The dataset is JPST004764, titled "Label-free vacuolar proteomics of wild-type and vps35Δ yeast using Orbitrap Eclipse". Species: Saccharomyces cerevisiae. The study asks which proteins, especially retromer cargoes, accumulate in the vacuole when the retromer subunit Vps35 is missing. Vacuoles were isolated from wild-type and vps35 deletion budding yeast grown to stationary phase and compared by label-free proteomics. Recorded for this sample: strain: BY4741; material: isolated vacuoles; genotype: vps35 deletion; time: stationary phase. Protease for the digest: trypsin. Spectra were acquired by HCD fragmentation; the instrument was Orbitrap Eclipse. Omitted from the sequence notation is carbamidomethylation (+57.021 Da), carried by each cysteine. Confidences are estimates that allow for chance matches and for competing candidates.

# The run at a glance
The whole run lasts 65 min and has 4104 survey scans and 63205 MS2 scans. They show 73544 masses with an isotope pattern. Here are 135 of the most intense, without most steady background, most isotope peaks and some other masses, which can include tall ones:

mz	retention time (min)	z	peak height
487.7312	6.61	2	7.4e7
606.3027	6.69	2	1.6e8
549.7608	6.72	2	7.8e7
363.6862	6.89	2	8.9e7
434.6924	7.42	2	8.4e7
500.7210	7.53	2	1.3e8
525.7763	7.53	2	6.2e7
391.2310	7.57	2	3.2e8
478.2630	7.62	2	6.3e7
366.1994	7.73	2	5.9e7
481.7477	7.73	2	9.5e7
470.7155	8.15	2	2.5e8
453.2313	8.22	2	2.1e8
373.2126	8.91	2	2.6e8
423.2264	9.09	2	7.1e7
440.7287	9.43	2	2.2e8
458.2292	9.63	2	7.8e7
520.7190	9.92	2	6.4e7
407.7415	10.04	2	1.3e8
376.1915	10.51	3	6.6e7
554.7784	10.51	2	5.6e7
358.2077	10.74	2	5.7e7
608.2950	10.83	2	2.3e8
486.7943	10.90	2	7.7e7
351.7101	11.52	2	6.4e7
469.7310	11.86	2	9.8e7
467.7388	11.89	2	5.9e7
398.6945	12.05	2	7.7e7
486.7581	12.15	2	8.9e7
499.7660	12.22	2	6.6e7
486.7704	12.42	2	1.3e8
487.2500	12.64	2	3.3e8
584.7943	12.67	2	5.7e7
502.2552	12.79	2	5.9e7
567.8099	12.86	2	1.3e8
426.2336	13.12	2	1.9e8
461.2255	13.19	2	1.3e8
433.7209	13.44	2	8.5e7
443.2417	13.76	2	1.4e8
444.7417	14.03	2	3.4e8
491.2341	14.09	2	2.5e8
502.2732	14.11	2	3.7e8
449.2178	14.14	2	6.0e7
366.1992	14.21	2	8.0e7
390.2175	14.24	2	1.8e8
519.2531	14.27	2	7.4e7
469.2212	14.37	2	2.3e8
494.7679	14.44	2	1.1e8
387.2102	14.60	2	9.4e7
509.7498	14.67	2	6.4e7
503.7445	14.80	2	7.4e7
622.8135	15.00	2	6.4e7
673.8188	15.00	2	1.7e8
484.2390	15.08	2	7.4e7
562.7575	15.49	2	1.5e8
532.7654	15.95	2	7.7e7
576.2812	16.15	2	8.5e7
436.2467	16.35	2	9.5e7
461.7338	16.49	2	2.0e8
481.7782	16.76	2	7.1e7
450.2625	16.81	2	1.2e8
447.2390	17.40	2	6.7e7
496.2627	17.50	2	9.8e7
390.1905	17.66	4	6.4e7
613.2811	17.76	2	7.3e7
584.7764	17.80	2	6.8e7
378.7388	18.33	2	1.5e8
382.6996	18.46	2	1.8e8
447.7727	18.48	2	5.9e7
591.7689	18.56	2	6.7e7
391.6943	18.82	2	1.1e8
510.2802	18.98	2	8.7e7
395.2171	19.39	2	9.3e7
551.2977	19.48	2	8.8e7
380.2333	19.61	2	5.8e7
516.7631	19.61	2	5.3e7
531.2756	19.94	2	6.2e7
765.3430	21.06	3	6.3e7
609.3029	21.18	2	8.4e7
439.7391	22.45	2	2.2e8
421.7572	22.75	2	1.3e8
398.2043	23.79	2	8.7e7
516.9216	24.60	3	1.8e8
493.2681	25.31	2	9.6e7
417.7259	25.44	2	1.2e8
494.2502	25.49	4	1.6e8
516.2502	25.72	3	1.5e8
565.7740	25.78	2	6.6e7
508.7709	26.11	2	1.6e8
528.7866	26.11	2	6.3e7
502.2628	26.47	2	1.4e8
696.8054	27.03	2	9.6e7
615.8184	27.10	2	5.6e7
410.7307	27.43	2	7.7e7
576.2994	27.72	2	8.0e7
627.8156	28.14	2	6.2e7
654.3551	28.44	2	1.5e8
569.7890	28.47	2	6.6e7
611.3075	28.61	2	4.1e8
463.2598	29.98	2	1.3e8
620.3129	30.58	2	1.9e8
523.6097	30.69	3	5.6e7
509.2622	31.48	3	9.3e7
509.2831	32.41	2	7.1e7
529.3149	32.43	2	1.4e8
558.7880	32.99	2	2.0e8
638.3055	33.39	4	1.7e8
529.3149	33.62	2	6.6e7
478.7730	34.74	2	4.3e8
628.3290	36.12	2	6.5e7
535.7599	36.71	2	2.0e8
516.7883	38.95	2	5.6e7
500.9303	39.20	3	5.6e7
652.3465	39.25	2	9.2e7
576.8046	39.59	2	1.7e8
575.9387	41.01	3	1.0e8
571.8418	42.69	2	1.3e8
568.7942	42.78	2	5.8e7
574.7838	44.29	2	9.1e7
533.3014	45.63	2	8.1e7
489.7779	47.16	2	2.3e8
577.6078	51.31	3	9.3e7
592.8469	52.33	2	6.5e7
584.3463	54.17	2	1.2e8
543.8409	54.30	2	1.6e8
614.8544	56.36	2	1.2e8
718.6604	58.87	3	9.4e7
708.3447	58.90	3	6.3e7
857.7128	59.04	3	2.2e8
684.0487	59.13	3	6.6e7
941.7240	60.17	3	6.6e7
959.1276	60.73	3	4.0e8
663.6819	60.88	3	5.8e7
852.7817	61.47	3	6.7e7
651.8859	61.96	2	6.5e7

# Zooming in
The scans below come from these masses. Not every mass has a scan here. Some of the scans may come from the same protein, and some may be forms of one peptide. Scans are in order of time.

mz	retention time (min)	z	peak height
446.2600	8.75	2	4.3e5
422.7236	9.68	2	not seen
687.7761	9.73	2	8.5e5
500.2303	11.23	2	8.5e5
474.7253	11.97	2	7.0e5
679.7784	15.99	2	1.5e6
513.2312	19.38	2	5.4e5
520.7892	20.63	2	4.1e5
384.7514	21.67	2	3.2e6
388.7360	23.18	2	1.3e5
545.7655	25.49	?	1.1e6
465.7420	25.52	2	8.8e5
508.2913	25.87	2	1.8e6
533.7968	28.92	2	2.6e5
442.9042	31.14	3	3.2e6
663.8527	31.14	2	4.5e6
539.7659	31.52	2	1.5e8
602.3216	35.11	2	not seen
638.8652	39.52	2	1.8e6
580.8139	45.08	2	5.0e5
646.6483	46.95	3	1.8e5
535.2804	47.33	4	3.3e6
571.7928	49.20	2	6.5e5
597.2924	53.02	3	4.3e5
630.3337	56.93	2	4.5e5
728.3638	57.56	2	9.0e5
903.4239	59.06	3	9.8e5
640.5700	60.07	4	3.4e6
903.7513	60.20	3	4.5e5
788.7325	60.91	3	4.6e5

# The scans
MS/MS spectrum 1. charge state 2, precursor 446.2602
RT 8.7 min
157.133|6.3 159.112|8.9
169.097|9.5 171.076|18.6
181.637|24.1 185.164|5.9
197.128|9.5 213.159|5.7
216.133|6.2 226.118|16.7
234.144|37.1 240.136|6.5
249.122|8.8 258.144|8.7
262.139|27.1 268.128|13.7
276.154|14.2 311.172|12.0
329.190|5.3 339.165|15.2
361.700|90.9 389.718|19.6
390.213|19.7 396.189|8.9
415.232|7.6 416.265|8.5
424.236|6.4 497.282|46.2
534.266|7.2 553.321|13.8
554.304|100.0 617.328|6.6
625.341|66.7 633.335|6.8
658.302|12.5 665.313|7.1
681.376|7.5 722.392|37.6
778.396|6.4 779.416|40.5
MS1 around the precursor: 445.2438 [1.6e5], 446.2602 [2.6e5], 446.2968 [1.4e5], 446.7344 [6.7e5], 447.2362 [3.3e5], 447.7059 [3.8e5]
Candidates: {"LPQHGLAR": 0.85}
Protein: Glucose-6-phosphate 1-epimerase (YMR099C, Q03161)
Interpreted peaks: 258.144 is b5-H2O(2+), 389.718 is y7(2+), 416.265 is y4, 553.321 is y5, 681.376 is y6

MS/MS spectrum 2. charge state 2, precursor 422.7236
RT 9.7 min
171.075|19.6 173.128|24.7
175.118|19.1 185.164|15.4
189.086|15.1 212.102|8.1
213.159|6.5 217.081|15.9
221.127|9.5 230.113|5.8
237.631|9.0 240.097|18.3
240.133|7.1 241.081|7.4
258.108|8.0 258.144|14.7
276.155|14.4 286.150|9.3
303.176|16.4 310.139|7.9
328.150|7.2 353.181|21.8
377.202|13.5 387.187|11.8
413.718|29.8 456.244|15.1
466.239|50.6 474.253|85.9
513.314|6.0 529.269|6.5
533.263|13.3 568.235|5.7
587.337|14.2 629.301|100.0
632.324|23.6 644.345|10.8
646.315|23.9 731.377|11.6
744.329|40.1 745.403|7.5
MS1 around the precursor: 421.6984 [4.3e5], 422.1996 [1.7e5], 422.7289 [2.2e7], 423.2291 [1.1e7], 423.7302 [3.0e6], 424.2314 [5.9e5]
Candidates: {"QEIPTEK": 0.99}
Protein: Reticulon-like protein 2 (RTN2, Q12443)
Interpreted peaks: 230.113 is a2, 237.631 is y4(2+), 240.097 is b2-H2O, 241.081 is b2-NH3, 258.108 is b2, 258.144 is y2-H2O, 276.155 is y2, 310.139 is PTE-H2O internal, 328.150 is PTE internal, 353.181 is b3-H2O, 377.202 is y3, 413.718 is prec-H2O(2+), 456.244 is y4-H2O, 474.253 is y4, 587.337 is y5

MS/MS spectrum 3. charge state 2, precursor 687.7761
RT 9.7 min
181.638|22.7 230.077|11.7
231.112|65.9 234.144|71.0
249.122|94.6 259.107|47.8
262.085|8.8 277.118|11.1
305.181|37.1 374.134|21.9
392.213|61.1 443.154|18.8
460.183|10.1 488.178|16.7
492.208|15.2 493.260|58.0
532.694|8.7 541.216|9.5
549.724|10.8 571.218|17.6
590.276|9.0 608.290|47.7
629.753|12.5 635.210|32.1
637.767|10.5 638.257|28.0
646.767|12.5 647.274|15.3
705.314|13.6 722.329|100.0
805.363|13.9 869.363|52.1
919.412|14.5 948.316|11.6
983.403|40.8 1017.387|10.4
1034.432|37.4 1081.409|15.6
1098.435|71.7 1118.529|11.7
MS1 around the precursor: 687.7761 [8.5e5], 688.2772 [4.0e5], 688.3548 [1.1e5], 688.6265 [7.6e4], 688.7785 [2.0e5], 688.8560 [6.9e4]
Candidates: {"EFDNM(+15.99)NDTSASK": 0.99}
Protein: Reticulon-like protein 2 (RTN2, Q12443)
Interpreted peaks: 230.077 is DN internal, 234.144 is y2, 249.122 is a2, 259.107 is b2-H2O, 262.085 is NM(+15.99) internal, 277.118 is b2, 305.181 is y3, 374.134 is b3-H2O, 392.213 is y4, 488.178 is b4-H2O, 492.208 is y9(2+), 493.260 is y5, 549.724 is y10(2+), 590.276 is y6-H2O, 608.290 is y6, 635.210 is b5-H2O, 722.329 is y7, 805.363 is y8-CH4SO, 869.363 is y8, 919.412 is y9-CH4SO, 983.403 is y9, 1034.432 is y10-CH4SO, 1081.409 is y10-NH3, 1098.435 is y10

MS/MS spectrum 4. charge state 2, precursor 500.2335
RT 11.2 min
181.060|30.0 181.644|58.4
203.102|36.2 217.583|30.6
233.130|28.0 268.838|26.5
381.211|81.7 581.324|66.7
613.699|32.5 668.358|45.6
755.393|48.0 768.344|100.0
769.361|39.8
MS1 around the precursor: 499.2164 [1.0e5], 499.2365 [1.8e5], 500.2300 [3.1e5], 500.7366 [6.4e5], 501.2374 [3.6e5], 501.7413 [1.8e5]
Candidates: {"EDSSSIYAK": 0.99}
Protein: General negative regulator of transcription subunit 3 (NOT3, P06102)
Interpreted peaks: 381.211 is y3, 581.324 is y5, 668.358 is y6, 755.393 is y7

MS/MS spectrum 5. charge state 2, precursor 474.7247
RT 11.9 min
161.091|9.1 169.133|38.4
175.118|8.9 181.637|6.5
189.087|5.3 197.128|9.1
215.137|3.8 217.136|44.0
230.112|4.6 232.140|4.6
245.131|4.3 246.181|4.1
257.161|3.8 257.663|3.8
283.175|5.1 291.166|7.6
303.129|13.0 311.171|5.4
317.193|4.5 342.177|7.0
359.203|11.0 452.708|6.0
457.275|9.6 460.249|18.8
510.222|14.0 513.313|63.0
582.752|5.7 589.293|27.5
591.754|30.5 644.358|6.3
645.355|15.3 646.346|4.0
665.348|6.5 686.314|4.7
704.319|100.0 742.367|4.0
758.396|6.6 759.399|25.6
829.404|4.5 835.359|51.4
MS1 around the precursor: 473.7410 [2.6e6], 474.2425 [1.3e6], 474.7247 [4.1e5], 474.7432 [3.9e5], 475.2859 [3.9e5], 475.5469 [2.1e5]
Candidates: {"IMDETPSR": 0.99}
Protein: Imitation switch two complex protein 1 (ITC1, P53125)
Interpreted peaks: 175.118 is y1, 217.136 is a2, 245.131 is b2, 342.177 is y3-NH3, 359.203 is y3, 460.249 is y4, 589.293 is y5, 686.314 is y6-H2O, 704.319 is y6, 835.359 is y7

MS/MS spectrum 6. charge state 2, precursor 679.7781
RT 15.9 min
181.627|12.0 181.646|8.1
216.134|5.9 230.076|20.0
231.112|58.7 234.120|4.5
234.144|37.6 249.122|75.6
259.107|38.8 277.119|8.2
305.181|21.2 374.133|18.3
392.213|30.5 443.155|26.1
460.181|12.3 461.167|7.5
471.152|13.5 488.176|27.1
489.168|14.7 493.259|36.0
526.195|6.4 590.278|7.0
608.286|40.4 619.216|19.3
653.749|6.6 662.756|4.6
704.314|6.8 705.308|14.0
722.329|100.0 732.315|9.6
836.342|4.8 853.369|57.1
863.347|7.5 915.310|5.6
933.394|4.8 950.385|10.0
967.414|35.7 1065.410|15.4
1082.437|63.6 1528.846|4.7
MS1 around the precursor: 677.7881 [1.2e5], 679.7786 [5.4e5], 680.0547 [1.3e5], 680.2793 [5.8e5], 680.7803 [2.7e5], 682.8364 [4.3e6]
Relative to scan 3, the neutral mass is about 16.00 Da lighter. The peaks in common include scan 3's b2, y2, y3, y4, y5, y6 and y7. Shifted by that mass: that scan's y8 to 853.369, y9 to 967.414, y10 to 1082.437.
Candidates: {"EFDNMNDTSASK": 0.99}
Protein: Reticulon-like protein 2 (RTN2, Q12443)
Interpreted peaks: 216.134 is y2-H2O, 230.076 is DN internal, 234.144 is y2, 249.122 is a2, 259.107 is b2-H2O, 277.119 is b2, 305.181 is y3, 374.133 is b3-H2O, 392.213 is y4, 488.176 is b4-H2O, 493.259 is y5, 590.278 is y6-H2O, 608.286 is y6, 619.216 is b5-H2O, 704.314 is y7-H2O, 705.308 is y7-NH3, 722.329 is y7, 836.342 is y8-NH3, 853.369 is y8, 950.385 is y9-NH3, 967.414 is y9, 1065.410 is y10-NH3, 1082.437 is y10

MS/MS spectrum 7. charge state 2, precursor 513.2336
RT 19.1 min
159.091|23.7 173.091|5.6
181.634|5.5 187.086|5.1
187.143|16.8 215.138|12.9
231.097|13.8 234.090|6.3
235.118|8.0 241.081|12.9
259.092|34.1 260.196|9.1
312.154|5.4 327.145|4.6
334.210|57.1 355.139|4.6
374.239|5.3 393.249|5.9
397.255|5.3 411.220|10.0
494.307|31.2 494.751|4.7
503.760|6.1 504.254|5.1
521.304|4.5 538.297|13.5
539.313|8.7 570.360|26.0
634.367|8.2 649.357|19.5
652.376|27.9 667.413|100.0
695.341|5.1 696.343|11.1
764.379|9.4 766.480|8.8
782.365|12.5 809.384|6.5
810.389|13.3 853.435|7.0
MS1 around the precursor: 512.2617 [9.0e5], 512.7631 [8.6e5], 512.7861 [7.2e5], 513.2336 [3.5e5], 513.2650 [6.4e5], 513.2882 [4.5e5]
Candidates: {"CTDPYELK": 0.90}
Protein: Imitation switch two complex protein 1 (ITC1, P53125)
Interpreted peaks: 234.090 is a2, 260.196 is y2, 649.357 is y5, 764.379 is y6
Likely co-fragmented peptide: EEVPPVVQK, charge 2, m/z 512.79; its peaks: 259.092 is b2, 374.239 is y3, 570.360 is y5, 667.413 is y6, 766.480 is y7

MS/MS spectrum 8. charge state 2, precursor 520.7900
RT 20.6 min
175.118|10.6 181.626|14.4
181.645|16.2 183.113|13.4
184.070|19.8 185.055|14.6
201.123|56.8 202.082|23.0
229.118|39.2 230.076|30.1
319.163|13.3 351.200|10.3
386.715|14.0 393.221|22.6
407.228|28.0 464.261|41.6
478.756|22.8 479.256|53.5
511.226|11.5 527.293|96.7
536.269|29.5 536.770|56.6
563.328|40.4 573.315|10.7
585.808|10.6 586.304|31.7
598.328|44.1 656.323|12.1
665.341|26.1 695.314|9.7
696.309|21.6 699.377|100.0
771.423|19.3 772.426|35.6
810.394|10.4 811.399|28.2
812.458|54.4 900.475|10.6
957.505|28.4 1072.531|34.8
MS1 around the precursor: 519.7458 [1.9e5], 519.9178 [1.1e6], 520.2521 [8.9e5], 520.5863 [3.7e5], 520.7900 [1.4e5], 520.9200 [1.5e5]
Candidates: {"EVITAPTGPR": 0.99}
Protein: Coenzyme A biosynthesis protein 3 (CAB3, P36076)
Interpreted peaks: 175.118 is y1, 201.123 is a2, 229.118 is b2, 527.293 is y5, 598.328 is y6, 699.377 is y7, 812.458 is y8
Likely co-fragmented peptide: NDGTVDGQAHVAAFR, charge 3, m/z 519.92; its peaks: 230.076 is b2, 393.221 is y3, 464.261 is y4, 563.328 is y5, 771.423 is y7

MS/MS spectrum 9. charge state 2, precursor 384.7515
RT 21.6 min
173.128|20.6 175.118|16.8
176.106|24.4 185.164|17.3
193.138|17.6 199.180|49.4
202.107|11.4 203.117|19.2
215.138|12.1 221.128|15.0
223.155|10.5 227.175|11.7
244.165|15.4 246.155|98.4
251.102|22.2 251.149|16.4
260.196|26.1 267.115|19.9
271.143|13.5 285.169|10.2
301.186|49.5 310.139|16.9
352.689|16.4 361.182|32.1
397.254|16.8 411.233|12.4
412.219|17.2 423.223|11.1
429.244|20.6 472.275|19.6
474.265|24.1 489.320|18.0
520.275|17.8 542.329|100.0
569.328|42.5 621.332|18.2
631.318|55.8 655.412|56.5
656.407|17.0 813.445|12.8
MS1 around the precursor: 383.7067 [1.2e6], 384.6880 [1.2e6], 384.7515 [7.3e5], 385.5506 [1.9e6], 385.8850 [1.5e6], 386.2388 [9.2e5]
Candidates: {"LLIQGPK": 0.90}
Protein: Imitation switch two complex protein 1 (ITC1, P53125)
Interpreted peaks: 199.180 is a2, 227.175 is b2, 244.165 is y2, 301.186 is y3, 411.233 is y4-H2O, 412.219 is y4-NH3, 429.244 is y4, 542.329 is y5, 655.412 is y6

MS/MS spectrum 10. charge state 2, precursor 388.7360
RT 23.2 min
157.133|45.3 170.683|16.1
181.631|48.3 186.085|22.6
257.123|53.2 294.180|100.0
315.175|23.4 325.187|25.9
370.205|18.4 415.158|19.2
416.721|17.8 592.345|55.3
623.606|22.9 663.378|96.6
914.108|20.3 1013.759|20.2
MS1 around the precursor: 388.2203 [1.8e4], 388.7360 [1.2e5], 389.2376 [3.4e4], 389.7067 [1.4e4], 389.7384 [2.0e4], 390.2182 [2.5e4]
Candidates: {"IANAIFK": 0.98}
Protein: Coenzyme A biosynthesis protein 3 (CAB3, P36076)
Interpreted peaks: 157.133 is a2, 186.085 is AN internal, 257.123 is ANA internal, 294.180 is y2, 370.205 is b4, 592.345 is y5, 663.378 is y6

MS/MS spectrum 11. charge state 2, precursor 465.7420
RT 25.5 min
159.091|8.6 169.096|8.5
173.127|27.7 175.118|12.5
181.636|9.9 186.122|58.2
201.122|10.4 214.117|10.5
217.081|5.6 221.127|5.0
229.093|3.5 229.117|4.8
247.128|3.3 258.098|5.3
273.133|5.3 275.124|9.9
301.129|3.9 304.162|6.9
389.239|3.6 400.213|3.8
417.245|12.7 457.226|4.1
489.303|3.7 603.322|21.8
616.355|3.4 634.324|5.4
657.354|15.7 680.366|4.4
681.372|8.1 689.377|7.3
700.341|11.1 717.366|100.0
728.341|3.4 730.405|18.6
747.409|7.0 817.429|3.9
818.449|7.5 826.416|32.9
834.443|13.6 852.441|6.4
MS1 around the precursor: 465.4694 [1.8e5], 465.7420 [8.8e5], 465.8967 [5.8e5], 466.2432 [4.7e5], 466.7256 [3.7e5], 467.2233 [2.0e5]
Candidates: {"NVNWIER": 0.99}
Protein: Imitation switch two complex protein 1 (ITC1, P53125)
Interpreted peaks: 159.091 is immonium W, 175.118 is y1, 186.122 is a2, 214.117 is b2, 273.133 is NW-CO internal, 301.129 is NW internal, 304.162 is y2, 400.213 is y3-NH3, 417.245 is y3, 457.226 is prec-NH3(2+), 603.322 is y4, 700.341 is y5-NH3, 717.366 is y5

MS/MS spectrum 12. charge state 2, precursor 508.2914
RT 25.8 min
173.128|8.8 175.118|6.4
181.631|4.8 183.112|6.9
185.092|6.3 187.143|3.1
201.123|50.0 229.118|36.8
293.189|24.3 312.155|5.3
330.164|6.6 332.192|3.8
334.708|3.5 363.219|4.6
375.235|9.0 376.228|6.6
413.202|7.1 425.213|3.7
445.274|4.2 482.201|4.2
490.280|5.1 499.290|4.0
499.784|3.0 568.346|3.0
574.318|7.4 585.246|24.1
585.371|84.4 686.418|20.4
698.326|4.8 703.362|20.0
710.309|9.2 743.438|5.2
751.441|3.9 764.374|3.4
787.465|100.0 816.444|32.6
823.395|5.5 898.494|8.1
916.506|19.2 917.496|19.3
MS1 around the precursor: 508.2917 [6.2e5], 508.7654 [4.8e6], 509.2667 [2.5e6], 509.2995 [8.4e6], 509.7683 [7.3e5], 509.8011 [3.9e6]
Candidates: {"VETTPISIR": 0.99}
Protein: Proteasome-interacting protein CIC1 (CIC1, P38779)
Interpreted peaks: 175.118 is y1, 201.123 is a2, 229.118 is b2, 293.189 is y5(2+), 312.155 is b3-H2O, 330.164 is b3, 334.708 is y6-H2O(2+), 375.235 is y3, 413.202 is b4-H2O, 499.290 is prec-H2O(2+), 568.346 is y5-NH3, 585.371 is y5, 686.418 is y6, 787.465 is y7, 898.494 is y8-H2O, 916.506 is y8
Likely co-fragmented peptide: VTLEELNAK, charge 2, m/z 508.78; its peaks: 332.192 is y3, 445.274 is y4, 574.318 is y5, 703.362 is y6, 816.444 is y7, 917.496 is y8

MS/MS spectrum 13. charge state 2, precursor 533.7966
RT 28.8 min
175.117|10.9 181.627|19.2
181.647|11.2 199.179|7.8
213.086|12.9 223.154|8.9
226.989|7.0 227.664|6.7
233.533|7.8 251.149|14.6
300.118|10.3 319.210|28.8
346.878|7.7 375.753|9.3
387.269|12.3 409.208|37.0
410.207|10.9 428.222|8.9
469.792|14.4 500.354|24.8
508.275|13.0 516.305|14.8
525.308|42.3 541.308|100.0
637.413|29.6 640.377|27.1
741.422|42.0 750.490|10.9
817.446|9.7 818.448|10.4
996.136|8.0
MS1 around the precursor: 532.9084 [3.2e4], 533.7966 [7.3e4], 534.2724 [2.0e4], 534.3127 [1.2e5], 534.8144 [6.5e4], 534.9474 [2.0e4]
Candidates: {"DPITVPAPTR": 0.99}
Protein: Reticulon-like protein 2 (RTN2, Q12443)
Interpreted peaks: 175.117 is y1, 213.086 is b2, 409.208 is b4-H2O, 508.275 is b5-H2O, 541.308 is y5, 640.377 is y6, 741.422 is y7

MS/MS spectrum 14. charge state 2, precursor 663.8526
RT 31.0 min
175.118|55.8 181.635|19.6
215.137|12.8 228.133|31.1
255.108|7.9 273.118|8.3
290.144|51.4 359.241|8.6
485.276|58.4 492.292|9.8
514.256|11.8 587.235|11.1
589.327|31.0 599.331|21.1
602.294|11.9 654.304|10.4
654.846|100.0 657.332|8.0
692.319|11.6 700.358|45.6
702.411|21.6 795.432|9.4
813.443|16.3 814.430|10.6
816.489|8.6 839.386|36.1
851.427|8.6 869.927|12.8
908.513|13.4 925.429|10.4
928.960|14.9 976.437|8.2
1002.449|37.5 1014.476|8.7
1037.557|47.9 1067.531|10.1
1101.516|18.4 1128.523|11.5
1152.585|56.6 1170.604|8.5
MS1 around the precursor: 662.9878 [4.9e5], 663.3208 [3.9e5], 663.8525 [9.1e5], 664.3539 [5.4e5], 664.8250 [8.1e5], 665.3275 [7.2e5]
Candidates: {"ELDRLPALEDR": 0.99}
Protein: Reticulon-like protein 2 (RTN2, Q12443)
Interpreted peaks: 175.118 is y1, 215.137 is a2, 273.118 is y2-NH3, 290.144 is y2, 485.276 is y8(2+), 514.256 is b4, 599.331 is y10(2+), 654.846 is prec-H2O(2+), 700.358 is y6, 795.432 is b7, 813.443 is y7, 908.513 is b8, 1037.557 is b9, 1152.585 is b10

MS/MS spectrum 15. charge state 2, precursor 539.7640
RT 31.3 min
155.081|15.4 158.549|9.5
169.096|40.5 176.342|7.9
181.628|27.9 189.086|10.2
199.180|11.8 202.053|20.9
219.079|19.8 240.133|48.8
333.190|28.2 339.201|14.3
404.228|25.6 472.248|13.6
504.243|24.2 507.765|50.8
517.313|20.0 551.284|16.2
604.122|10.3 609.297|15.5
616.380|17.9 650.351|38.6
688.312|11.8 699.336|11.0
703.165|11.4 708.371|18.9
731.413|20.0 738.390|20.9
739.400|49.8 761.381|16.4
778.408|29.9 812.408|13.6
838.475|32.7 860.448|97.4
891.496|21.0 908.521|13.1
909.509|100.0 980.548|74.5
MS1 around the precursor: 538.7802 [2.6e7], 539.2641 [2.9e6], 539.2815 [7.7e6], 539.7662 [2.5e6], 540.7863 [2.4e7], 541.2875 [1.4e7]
Candidates: {"AM(+15.99)EDVIAWK": 0.99}
Protein: Imitation switch two complex protein 1 (ITC1, P53125)
Interpreted peaks: 155.081 is b2-CH4SO, 219.079 is b2, 333.190 is y2, 404.228 is y3, 472.248 is y8-CH4SO(2+), 504.243 is y8(2+), 507.765 is prec-CH4SO(2+), 517.313 is y4, 616.380 is y5, 731.413 is y6, 860.448 is y7

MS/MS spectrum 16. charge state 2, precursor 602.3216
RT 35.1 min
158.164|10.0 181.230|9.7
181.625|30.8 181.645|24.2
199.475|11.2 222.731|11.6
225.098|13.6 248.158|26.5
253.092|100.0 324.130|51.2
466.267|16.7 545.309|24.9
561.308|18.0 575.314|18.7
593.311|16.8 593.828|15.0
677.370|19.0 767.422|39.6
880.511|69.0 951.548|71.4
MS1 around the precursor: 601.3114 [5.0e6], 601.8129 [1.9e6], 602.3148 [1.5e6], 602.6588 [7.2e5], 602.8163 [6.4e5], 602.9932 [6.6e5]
Candidates: {"DHALSLTAFTK": 0.99}
Protein: Imitation switch two complex protein 1 (ITC1, P53125)
Interpreted peaks: 225.098 is a2, 248.158 is y2, 253.092 is b2, 324.130 is b3, 466.267 is y4, 593.311 is prec-H2O(2+), 767.422 is y7, 880.511 is y8, 951.548 is y9

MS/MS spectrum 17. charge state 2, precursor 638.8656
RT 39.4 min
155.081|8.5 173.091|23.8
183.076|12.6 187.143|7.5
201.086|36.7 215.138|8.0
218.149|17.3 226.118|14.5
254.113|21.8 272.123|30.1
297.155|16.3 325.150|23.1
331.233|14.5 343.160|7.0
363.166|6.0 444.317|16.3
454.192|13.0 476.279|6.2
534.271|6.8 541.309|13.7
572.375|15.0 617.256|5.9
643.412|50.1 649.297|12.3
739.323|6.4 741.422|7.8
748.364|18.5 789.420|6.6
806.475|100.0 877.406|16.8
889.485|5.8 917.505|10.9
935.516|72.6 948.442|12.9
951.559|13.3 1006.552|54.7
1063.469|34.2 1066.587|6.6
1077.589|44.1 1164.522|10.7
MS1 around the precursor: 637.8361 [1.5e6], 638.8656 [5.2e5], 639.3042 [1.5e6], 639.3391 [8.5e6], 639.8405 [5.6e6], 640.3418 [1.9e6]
Candidates: {"IPDPITVPAPTR": 0.75}
Protein: Reticulon-like protein 2 (RTN2, Q12443), if the peptide is right
Interpreted peaks: 476.279 is y9(2+), 541.309 is y5, 741.422 is y7, 951.559 is y9, 1066.587 is y10

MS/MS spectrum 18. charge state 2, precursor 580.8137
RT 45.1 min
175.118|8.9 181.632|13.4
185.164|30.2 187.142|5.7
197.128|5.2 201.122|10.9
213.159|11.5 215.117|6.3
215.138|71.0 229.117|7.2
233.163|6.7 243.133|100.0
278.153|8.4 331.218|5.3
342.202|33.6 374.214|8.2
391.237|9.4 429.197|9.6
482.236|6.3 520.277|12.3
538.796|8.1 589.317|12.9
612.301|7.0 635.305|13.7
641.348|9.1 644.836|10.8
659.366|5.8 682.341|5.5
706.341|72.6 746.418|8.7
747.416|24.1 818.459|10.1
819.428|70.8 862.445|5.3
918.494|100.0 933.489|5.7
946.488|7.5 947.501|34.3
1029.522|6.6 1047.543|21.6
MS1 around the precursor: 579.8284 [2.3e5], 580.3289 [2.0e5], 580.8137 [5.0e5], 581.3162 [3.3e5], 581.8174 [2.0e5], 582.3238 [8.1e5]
Candidates: {"LEVIADELMK": 0.99}
Protein: Imitation switch two complex protein 1 (ITC1, P53125)
Interpreted peaks: 185.164 is VI-CO internal, 201.122 is EV-CO internal, 213.159 is VI internal, 215.138 is a2, 229.117 is EV internal, 243.133 is b2, 278.153 is y2, 342.202 is b3, 374.214 is y3-NH3, 391.237 is y3, 429.197 is IADE internal, 520.277 is y4, 635.305 is y5, 641.348 is b6, 706.341 is y6, 819.428 is y7, 918.494 is y8, 1029.522 is y9-H2O, 1047.543 is y9

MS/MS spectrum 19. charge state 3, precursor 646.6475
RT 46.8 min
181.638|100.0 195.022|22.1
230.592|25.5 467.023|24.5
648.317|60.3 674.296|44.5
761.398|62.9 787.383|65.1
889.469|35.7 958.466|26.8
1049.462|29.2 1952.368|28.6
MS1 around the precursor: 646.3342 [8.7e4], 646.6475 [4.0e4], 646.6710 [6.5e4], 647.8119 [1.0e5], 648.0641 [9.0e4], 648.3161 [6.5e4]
Candidates: {"KVSEDDLFDQLDSEGIK": 0.90}
Protein: Proteasome-interacting protein CIC1 (CIC1, P38779)
Interpreted peaks: 648.317 is y6, 674.296 is b6, 761.398 is y7, 787.383 is b7, 889.469 is y8, 1049.462 is b9

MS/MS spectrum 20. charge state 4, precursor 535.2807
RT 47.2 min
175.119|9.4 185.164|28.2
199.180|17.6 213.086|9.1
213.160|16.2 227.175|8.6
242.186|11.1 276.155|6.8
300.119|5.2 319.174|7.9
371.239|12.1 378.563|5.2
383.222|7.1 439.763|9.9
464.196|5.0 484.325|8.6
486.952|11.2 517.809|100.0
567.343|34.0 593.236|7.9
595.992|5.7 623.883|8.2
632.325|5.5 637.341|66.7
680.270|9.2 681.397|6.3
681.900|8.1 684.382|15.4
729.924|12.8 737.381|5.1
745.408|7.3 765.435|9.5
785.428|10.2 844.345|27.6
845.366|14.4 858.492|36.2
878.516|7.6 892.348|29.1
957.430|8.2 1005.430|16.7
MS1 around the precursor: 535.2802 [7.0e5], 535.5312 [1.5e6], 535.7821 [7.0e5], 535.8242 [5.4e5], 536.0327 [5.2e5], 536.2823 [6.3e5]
Candidates: {"FGMQESPDLVGVLKPHIDR": 0.99}
Protein: Reticulon-like protein 2 (RTN2, Q12443)
Interpreted peaks: 175.119 is y1, 185.164 is LV-CO internal, 213.086 is PD internal, 213.160 is LV internal, 242.186 is LK internal, 300.119 is SPD internal, 319.174 is y5(2+), 378.563 is y10(3+), 383.222 is y6(2+), 439.763 is y7(2+), 464.196 is b4, 486.952 is y13(3+), 517.809 is y9(2+), 567.343 is y10(2+), 593.236 is b5, 623.883 is y11(2+), 637.341 is y5, 680.270 is b6, 681.397 is y12(2+), 681.900 is y12(2+)+i, 729.924 is y13(2+), 765.435 is y6, 878.516 is y7, 892.348 is b8, 1005.430 is b9

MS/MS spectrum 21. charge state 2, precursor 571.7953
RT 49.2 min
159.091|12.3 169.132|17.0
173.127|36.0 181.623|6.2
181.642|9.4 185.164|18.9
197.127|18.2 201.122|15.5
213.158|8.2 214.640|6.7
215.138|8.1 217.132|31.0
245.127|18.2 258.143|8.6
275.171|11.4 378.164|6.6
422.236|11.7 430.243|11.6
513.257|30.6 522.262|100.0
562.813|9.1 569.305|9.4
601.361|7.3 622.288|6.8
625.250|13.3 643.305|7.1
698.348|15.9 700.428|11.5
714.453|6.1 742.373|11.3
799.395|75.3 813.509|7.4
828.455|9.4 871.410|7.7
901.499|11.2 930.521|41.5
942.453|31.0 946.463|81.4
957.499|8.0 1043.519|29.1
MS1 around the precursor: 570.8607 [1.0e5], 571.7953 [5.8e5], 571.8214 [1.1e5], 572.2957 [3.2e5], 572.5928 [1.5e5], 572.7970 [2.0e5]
Candidates: {"VPFTEFFQK": 0.99}
Protein: Coenzyme A biosynthesis protein 3 (CAB3, P36076)
Interpreted peaks: 169.132 is a2, 197.127 is b2, 217.132 is PF-CO internal, 245.127 is PF internal, 258.143 is y2-NH3, 275.171 is y2, 378.164 is FTE internal, 422.236 is y3, 513.257 is y8-H2O(2+), 522.262 is y8(2+), 569.305 is y4, 622.288 is PFTEF internal, 698.348 is y5, 799.395 is y6, 946.463 is y7, 1043.519 is y8
Likely co-fragmented peptide: SLAEVDSFFK, charge 2, m/z 571.79; its peaks: 201.122 is b2, 643.305 is y5, 742.373 is y6, 871.410 is y7, 942.453 is y8

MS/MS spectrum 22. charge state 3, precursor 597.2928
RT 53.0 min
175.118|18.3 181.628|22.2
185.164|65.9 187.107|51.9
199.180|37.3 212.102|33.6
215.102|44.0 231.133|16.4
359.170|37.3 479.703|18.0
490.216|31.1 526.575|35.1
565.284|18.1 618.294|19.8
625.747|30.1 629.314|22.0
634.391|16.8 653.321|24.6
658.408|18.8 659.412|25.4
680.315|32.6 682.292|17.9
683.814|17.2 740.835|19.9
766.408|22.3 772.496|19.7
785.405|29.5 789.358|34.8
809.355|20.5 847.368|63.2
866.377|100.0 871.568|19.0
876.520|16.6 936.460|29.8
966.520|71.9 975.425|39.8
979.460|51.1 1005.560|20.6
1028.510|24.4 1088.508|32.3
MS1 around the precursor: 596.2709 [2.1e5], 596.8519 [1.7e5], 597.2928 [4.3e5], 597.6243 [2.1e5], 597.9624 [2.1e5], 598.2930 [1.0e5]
Candidates: none found
Seems to contain ions of: DVLGEDGFWR, charge 2, m/z 597.28; its peaks: 175.118 is y1, 215.102 is b2, 565.284 is y4, 680.315 is y5, 809.355 is y6, 866.377 is y7, 979.460 is y8

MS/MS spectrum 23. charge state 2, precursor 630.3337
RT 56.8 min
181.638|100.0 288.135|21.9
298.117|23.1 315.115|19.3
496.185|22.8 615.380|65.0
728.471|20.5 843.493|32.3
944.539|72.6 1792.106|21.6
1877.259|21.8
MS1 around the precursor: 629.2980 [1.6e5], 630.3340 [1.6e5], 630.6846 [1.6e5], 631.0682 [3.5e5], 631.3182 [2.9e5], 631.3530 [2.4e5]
Candidates: {"EWTDIVEIVR": 0.90}
Protein: Coenzyme A biosynthesis protein 3 (CAB3, P36076)
Interpreted peaks: 288.135 is a2, 298.117 is b2-H2O, 615.380 is y5, 728.471 is y6, 843.493 is y7, 944.539 is y8

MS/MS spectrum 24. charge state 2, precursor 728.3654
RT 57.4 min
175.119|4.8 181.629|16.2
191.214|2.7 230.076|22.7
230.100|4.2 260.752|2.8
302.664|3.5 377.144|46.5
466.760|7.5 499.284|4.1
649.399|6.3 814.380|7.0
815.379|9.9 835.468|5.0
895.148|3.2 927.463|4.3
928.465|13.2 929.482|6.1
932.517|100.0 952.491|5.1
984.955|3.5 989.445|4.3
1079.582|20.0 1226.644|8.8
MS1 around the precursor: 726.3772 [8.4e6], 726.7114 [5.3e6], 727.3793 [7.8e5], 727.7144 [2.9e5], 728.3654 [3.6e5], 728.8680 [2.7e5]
Candidates: {"NDFFPGEVVYLR": 0.99}
Protein: Imitation switch two complex protein 1 (ITC1, P53125)
Interpreted peaks: 175.119 is y1, 230.076 is b2, 377.144 is b3, 466.760 is y8(2+), 649.399 is y5, 835.468 is y7, 932.517 is y8, 1079.582 is y9, 1226.644 is y10

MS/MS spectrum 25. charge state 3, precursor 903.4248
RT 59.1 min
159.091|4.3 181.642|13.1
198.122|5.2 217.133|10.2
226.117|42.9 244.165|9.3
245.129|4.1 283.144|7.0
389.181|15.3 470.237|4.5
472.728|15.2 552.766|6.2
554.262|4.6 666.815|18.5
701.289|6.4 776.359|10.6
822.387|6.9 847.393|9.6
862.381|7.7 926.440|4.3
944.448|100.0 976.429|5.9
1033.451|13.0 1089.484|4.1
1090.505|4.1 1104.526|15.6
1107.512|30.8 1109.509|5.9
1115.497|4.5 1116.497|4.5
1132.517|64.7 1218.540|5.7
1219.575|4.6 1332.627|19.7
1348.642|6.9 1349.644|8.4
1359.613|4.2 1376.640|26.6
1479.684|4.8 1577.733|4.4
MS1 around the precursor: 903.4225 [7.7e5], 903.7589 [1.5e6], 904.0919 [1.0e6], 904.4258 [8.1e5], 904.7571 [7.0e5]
Candidates: {"YFWLDHNGVPFPQYPAGMNETPK": 0.99}
Protein: Imitation switch two complex protein 1 (ITC1, P53125)
Interpreted peaks: 159.091 is immonium W, 198.122 is PQ-CO internal, 217.133 is PF-CO internal, 226.117 is PQ internal, 244.165 is y2, 245.129 is PF internal, 283.144 is a2, 389.181 is PQY internal, 470.237 is PFPQ internal, 472.728 is y9(2+), 554.262 is y10(2+), 666.815 is y12(2+), 776.359 is y7, 847.393 is y8, 862.381 is b6, 926.440 is y9-H2O, 944.448 is y9, 976.429 is b7, 1033.451 is b8, 1104.526 is a9, 1107.512 is y10, 1115.497 is b9-NH3, 1116.497 is b9-NH3+i, 1132.517 is b9, 1218.540 is y11-NH3, 1332.627 is y12, 1348.642 is a11, 1349.644 is a11+i, 1359.613 is b11-NH3, 1376.640 is b11, 1479.684 is y13

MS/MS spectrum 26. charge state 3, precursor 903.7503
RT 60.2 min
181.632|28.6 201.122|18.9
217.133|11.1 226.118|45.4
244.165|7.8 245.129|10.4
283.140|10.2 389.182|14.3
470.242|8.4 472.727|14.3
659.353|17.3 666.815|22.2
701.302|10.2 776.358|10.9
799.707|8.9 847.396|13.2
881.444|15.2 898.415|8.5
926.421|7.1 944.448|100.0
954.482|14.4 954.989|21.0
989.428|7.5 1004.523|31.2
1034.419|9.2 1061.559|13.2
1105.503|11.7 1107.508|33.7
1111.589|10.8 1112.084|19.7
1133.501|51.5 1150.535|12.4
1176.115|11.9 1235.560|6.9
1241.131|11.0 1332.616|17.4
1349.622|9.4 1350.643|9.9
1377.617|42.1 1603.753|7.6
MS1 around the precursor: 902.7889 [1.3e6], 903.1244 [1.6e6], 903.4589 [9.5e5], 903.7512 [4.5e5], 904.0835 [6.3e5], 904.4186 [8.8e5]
Relative to scan 25, this peptide measures about 0.98 Da heavier. Shared peaks include that scan's y2, y7, y8, y9, y9(2+), y10, y12 and y12(2+). Shifted by that mass: scan 25's b9 to 1133.501, b11 to 1377.617.
Candidates: {"YFWLDHN(+0.98)GVPFPQYPAGMNETPK": 0.80}
Protein: Imitation switch two complex protein 1 (ITC1, P53125), if the peptide is right
Interpreted peaks: 217.133 is PF-CO internal, 226.118 is PQ internal, 244.165 is y2, 245.129 is PF internal, 283.140 is a2, 389.182 is PQY internal, 472.727 is y9(2+), 666.815 is y12(2+), 776.358 is y7, 847.396 is y8, 944.448 is y9, 1105.503 is a9, 1107.508 is y10, 1133.501 is b9, 1235.560 is y11, 1332.616 is y12, 1349.622 is a11, 1377.617 is b11

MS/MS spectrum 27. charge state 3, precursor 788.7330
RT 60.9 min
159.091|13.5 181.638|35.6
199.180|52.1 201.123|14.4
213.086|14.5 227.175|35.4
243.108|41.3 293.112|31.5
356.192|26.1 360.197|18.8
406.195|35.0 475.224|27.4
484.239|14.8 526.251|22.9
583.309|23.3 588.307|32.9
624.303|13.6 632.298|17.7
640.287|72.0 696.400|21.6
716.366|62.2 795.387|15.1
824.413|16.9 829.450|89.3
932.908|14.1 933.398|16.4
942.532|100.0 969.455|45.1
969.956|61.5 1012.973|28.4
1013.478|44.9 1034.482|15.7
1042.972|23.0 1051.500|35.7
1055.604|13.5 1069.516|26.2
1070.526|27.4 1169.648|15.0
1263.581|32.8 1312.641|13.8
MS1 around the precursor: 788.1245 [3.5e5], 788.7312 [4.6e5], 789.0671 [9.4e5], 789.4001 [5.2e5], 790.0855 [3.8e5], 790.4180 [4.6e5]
Candidates: {"LLLSPDQWYCIDKLEDLSR": 0.60}
Protein: Imitation switch two complex protein 1 (ITC1, P53125), if the peptide is right
Interpreted peaks: 159.091 is immonium W, 199.180 is a2, 227.175 is b2, 969.455 is y15(2+), 969.956 is y15(2+)+i, 1012.973 is y16(2+), 1013.478 is y16(2+)+i, 1069.516 is y17(2+)

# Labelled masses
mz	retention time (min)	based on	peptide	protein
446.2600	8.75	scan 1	LPQHGLAR	YMR099C
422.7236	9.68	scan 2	QEIPTEK	RTN2
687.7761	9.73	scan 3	EFDNM(+15.99)NDTSASK	RTN2
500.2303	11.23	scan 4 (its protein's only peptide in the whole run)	EDSSSIYAK	NOT3 (rests on one peptide)
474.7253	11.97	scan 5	IMDETPSR	ITC1
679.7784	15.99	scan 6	EFDNMNDTSASK	RTN2
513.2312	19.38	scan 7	CTDPYELK	ITC1
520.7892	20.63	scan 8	EVITAPTGPR	CAB3
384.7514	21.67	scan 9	LLIQGPK	ITC1
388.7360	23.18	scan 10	IANAIFK	CAB3
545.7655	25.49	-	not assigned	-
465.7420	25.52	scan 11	NVNWIER	ITC1
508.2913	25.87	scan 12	VETTPISIR	CIC1
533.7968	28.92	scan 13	DPITVPAPTR	RTN2
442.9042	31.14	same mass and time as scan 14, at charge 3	ELDRLPALEDR	RTN2
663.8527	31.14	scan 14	ELDRLPALEDR	RTN2
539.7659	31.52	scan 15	AM(+15.99)EDVIAWK	ITC1
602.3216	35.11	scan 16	DHALSLTAFTK	ITC1
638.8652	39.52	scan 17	IPDPITVPAPTR (uncertain)	RTN2, if the peptide is right
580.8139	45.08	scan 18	LEVIADELMK	ITC1
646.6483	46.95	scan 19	KVSEDDLFDQLDSEGIK	CIC1
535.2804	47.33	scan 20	FGMQESPDLVGVLKPHIDR	RTN2
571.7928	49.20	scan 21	VPFTEFFQK	CAB3
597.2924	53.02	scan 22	not assigned	-
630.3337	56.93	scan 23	EWTDIVEIVR	CAB3
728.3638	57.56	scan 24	NDFFPGEVVYLR	ITC1
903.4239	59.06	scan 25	YFWLDHNGVPFPQYPAGMNETPK	ITC1
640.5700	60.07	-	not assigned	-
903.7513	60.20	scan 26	YFWLDHN(+0.98)GVPFPQYPAGMNETPK (uncertain)	ITC1, if the peptide is right
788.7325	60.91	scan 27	LLLSPDQWYCIDKLEDLSR (uncertain)	ITC1, if the peptide is right

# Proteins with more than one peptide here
- Scans 2, 3, 6, 13, 14 and 20: 5 peptides of Reticulon-like protein 2 (RTN2, Q12443). These scans cover residues 95-124, 248-259, 291-297 and 351-360 of its 393 residues. Scan 17 may belong here too.
- Scans 5, 7, 9, 11, 15, 16, 18, 24 and 25: 9 peptides of Imitation switch two complex protein 1 (ITC1, P53125). These scans cover residues 116-127, 459-466, 667-673, 882-904, 916-922, 998-1005, 1058-1068, 1123-1132 and 1208-1216 of its 1264 residues. Scans 26 and 27 may belong here too.
- Scans 8, 10, 21 and 23: 4 peptides of Coenzyme A biosynthesis protein 3 (CAB3, P36076). These scans cover residues 205-211, 285-303 and 488-497 of its 571 residues.
- Scans 12 and 19: 2 peptides of Proteasome-interacting protein CIC1 (CIC1, P38779). These scans cover residues 134-150 and 202-210 of its 376 residues.